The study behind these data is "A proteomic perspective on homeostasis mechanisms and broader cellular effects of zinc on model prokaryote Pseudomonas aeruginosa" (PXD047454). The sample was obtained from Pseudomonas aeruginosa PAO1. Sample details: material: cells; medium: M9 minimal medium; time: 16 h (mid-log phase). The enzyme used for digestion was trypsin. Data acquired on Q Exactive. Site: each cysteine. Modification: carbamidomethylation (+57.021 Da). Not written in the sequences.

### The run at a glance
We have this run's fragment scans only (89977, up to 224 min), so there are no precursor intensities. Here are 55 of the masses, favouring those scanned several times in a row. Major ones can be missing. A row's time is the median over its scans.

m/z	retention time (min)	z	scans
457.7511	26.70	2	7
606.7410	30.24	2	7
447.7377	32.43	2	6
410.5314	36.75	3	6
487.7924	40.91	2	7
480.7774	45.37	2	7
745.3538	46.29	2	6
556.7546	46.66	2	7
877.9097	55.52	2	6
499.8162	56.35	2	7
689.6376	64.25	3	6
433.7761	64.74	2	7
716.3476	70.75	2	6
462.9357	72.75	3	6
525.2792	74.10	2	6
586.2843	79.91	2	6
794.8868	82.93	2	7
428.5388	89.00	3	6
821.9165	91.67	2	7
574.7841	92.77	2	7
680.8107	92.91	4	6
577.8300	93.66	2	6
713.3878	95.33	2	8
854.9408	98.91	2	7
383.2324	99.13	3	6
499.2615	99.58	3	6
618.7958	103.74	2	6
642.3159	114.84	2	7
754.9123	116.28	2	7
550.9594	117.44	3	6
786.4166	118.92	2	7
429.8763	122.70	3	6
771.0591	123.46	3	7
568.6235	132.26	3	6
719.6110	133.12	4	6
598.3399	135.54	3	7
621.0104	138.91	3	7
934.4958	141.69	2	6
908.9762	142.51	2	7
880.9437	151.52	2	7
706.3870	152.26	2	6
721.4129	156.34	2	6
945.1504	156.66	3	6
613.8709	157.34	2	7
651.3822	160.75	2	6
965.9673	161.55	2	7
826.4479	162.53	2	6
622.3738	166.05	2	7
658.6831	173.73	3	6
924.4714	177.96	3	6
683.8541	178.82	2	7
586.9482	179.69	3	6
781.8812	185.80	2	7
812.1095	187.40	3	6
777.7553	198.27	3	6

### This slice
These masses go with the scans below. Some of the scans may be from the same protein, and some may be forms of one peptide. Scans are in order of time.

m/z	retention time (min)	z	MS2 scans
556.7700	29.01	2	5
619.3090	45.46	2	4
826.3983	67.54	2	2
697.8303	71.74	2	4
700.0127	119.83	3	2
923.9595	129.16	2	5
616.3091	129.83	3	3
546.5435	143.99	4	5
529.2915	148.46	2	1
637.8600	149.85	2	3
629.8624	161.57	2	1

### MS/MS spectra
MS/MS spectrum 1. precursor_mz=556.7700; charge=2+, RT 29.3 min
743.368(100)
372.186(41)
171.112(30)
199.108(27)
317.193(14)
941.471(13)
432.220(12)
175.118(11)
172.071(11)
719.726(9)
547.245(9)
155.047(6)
Leading candidate: GNPTPVDDAAR
Confidence: 99%
Annotated peaks: 175.118 is y1 +R, 317.193 is y3 +AA, 432.220 is y4 +D, 547.245 is y5 +D, 743.368 is y7 +PV, 372.186 is y7^2, 941.471 is y9 +PT, 172.071 is b2 +GN, 155.047 is b2-17, 171.112 is internal-PT-28, 199.108 is internal-PT

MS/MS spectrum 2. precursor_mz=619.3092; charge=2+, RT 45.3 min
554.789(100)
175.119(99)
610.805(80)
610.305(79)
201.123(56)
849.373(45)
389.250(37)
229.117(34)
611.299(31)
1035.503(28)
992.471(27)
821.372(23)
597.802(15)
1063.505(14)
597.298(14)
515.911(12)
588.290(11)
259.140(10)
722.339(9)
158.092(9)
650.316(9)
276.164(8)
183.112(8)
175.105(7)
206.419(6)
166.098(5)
Leading candidate: no reliable match

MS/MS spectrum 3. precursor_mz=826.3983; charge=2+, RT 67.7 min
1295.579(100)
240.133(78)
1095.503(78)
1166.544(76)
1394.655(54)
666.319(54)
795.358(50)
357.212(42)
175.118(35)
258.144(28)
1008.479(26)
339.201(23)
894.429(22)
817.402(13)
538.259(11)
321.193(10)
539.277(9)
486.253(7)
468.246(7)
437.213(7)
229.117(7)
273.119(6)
Leading candidate: EKVEASNVEGATFDR
Confidence: 99%
Annotated peaks: 175.118 is y1 +R, 437.213 is y3 +FD, 538.259 is y4 +T, 666.319 is y6 +GA, 795.358 is y7 +E, 894.429 is y8 +V, 1008.479 is y9 +N, 1095.503 is y10 +S, 1166.544 is y11 +A, 1295.579 is y12 +E, 1394.655 is y13 +V, 258.144 is b2 +EK, 357.212 is b3 +V, 486.253 is b4 +E, 273.119 is y2-17, 240.133 is b2-18, 339.201 is b3-18, 468.246 is b4-18, 539.277 is b5-18, 229.117 is internal-VE

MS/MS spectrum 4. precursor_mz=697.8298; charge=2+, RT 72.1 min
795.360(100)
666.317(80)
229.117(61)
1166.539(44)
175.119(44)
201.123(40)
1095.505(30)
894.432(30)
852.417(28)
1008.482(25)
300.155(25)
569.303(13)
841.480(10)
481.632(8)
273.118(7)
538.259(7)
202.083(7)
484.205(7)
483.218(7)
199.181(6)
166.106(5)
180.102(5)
Relative to scan 3, the neutral mass is about 257.14 Da lighter. The peaks in common include that scan's y1, y4, y6, y7, y8, y9, y10 and y11. Shifted by that mass: scan 3's b4 to 229.117 (b2 here).
Leading candidate: VEASNVEGATFDR
Confidence: 99%
Annotated peaks: 175.119 is y1 +R, 538.259 is y4 +TFD, 666.317 is y6 +GA, 795.360 is y7 +E, 894.432 is y8 +V, 1008.482 is y9 +N, 1095.505 is y10 +S, 1166.539 is y11 +A, 229.117 is b2 +VE, 300.155 is b3 +A, 273.118 is y2-17, 483.218 is b5-18, 484.205 is b5-17, 201.123 is a2, 202.083 is internal-SN

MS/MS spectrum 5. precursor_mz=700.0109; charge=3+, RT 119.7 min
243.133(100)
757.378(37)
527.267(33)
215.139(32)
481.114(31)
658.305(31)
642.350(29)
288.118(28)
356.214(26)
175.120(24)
Leading candidate: IELEAQASDADVVVMGTHGR
Confidence: 90%
Annotated peaks: 175.120 is y1 +R, 527.267 is y5, 658.305 is y6 +M, 757.378 is y7 +V, 243.133 is b2 +IE, 356.214 is b3 +L, 215.139 is a2

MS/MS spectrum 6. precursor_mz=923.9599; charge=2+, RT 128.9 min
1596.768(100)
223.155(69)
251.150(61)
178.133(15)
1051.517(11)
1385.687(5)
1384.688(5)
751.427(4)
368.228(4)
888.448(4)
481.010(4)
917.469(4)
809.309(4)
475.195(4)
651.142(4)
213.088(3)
Leading candidate: HLPDYAVYYNPEPLR
Confidence: 90%
Annotated peaks: 888.448 is y7, 1051.517 is y8 +Y, 1384.688 is y11 +YAV, 1596.768 is y13 +PD, 251.150 is b2 +HL, 368.228 is y3-17, 223.155 is a2, 213.088 is internal-PD, 1385.687 is y11 isotope

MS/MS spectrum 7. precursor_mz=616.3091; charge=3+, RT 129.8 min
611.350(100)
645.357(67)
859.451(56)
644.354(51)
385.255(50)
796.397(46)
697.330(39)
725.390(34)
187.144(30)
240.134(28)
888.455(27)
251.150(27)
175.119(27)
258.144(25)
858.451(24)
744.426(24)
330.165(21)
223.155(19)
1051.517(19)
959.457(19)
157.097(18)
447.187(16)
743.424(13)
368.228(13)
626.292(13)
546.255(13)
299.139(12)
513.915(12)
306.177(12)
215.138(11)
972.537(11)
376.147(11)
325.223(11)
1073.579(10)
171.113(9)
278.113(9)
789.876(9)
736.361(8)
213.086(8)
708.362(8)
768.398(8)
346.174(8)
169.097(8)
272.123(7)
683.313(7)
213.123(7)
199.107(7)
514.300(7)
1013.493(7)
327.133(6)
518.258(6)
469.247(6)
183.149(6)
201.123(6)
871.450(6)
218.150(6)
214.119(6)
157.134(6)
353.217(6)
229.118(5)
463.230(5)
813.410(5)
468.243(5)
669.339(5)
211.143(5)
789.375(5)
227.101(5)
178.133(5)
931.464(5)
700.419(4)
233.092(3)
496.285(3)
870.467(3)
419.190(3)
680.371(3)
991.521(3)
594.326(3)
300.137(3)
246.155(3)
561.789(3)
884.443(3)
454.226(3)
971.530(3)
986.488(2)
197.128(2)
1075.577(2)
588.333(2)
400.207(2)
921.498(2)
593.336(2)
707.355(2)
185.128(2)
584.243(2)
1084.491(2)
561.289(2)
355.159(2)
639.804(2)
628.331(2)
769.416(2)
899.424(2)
Same neutral mass as scan 6, in a different charge state. The peaks in common include that scan's b2, y7 and y8.
Leading candidate: HLPDYAVYYNPEPLR
Confidence: 99%
Annotated peaks: 175.119 is y1 +R, 385.255 is y3 +PL, 514.300 is y4 +E, 611.350 is y5 +P, 306.177 is y5^2, 725.390 is y6 +N, 888.455 is y7 +Y, 1051.517 is y8 +Y, 251.150 is b2 +HL, 463.230 is b4 +PD, 626.292 is b5 +Y, 697.330 is b6 +A, 796.397 is b7 +V, 959.457 is b8 +Y, 368.228 is y3-17, 496.285 is y4-18, 593.336 is y5-18, 594.326 is y5-17, 708.362 is y6-17, 789.876 is y13-18^2, 223.155 is a2, 669.339 is a6, 768.398 is a7, 931.464 is a8, 376.147 is internal-PDY, 447.187 is internal-PDYA, 546.255 is internal-PDYAV
Looks chimeric with: GVTIDVPAMVAR/2 at m/z 614.84, with 157.097 is b2, 246.155 is y2, 258.144 is b3, 644.354 is y6, 743.424 is y7, 858.451 is y8, 971.530 is y9

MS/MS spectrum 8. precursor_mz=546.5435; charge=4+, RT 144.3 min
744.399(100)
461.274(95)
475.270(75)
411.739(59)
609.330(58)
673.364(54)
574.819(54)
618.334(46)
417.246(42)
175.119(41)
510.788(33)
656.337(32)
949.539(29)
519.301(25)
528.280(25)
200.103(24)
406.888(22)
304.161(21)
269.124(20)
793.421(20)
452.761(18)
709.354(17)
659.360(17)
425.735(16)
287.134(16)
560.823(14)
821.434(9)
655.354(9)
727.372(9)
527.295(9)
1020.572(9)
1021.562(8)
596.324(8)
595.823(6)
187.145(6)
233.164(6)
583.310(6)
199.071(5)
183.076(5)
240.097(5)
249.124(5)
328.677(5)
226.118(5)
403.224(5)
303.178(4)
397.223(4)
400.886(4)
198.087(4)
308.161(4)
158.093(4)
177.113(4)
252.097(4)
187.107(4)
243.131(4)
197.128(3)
Leading candidate: none found

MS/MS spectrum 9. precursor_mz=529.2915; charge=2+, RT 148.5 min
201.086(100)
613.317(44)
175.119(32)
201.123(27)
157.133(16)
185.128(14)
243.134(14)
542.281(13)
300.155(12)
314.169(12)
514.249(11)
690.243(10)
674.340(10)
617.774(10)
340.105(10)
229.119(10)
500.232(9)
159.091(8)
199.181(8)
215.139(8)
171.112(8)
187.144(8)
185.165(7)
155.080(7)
Leading candidate: ELADALRNR
Confidence: 50%
Not ruled out: IAEVEALIEA [20%]; none of these [30%]
Annotated peaks (first sequence): 175.119 is y1 +R, 243.134 is b2 +EL, 314.169 is b3 +A, 500.232 is b5 +DA, 613.317 is b6 +L, 215.139 is a2, 300.155 is internal-LAD

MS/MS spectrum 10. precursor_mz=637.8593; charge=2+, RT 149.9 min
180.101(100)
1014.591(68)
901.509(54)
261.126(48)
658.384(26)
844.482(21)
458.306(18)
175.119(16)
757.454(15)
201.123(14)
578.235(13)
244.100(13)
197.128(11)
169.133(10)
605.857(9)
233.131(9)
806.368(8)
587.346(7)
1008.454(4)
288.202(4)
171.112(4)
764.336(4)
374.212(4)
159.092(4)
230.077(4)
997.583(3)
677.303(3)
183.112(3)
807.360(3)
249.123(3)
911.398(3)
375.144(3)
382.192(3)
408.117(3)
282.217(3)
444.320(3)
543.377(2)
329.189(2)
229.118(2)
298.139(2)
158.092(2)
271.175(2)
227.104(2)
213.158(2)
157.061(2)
Leading candidate: LM(ox)LGSVAEGLIR
Confidence: 99%
Annotated peaks: 175.119 is y1 +R, 288.202 is y2 +I, 458.306 is y4 +GL, 587.346 is y5 +E, 658.384 is y6 +A, 757.454 is y7 +V, 844.482 is y8 +S, 901.509 is y9 +G, 1014.591 is y10 +L, 261.126 is b2 +LM(ox), 374.212 is b3 +L, 158.092 is y1-17, 271.175 is y2-17, 197.128 is b2-64, 233.131 is a2, 605.857 is precursor-64^2, 171.112 is internal-LG

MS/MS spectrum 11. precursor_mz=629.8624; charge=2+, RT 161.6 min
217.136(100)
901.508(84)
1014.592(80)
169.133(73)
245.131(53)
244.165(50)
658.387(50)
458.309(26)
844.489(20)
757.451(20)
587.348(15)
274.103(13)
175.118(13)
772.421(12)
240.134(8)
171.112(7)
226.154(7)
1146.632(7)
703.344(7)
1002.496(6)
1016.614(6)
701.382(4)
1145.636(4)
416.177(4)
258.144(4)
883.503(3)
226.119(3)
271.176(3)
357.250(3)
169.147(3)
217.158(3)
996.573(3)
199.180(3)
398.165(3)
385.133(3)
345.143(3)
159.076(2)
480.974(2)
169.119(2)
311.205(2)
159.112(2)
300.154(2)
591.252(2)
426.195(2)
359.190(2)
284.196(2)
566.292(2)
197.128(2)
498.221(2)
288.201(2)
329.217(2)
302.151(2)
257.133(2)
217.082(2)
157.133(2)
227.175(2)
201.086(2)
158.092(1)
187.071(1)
Compared with scan 10, the neutral mass is about 15.99 Da lighter. Shared peaks include that scan's y2, y4, y5, y6, y7, y8, y9 and y10. Moved by the same mass: that scan's b2 to 245.131.
Leading candidate: LMLGSVAEGLIR
Confidence: 99%
Annotated peaks: 175.118 is y1 +R, 288.201 is y2 +I, 458.309 is y4 +GL, 587.348 is y5 +E, 658.387 is y6 +A, 757.451 is y7 +V, 844.489 is y8 +S, 901.508 is y9 +G, 1014.592 is y10 +L, 1145.636 is y11 +M, 245.131 is b2 +LM, 158.092 is y1-17, 271.176 is y2-17, 883.503 is y9-18, 996.573 is y10-18, 217.136 is a2, 159.076 is internal-EG-28, 171.112 is internal-LG, 187.071 is internal-EG, 199.180 is internal-LI-28, 201.086 is internal-AE, 227.175 is internal-LI, 240.134 is internal-LGS-18, 258.144 is internal-LGS, 284.196 is internal-GLI, 300.154 is internal-VAE, 302.151 is internal-MLG
Looks chimeric with: MNKSELIDAIAASADIPK/3 at m/z 629.67, with 244.165 is y2, 357.250 is y3, 701.382 is y7, 703.344 is b6, 772.421 is y8, 1002.496 is b9

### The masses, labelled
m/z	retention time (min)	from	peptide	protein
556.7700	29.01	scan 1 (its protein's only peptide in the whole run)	GNPTPVDDAAR	dTDP-4-dehydrorhamnose reductase (Q9HWV9) (rests on one peptide)
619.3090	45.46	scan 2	unlabelled	-
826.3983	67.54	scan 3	EKVEASNVEGATFDR	UspA domain-containing protein (Q9HYT5)
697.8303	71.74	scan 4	VEASNVEGATFDR	UspA domain-containing protein (Q9HYT5)
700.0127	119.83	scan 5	IELEAQASDADVVVMGTHGR	UspA domain-containing protein (Q9HYT5)
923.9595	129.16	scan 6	HLPDYAVYYNPEPLR	UspA domain-containing protein (Q9HYT5)
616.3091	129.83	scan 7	HLPDYAVYYNPEPLR	UspA domain-containing protein (Q9HYT5)
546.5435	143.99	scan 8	unlabelled	-
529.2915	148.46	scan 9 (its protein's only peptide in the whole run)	ELADALRNR (uncertain)	PucR family transcriptional regulator (Q9I2I9), if the peptide is right (rests on one peptide)
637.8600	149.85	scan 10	LM(ox)LGSVAEGLIR	UspA domain-containing protein (Q9HYT5)
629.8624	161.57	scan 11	LMLGSVAEGLIR	UspA domain-containing protein (Q9HYT5)

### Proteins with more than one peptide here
- Scans 3, 4, 5, 6, 7, 10 and 11: 5 peptides of UspA domain-containing protein (PA3309, Q9HYT5). These scans cover residues 45-59, 75-89, 103-122 and 128-139 of its 151 residues.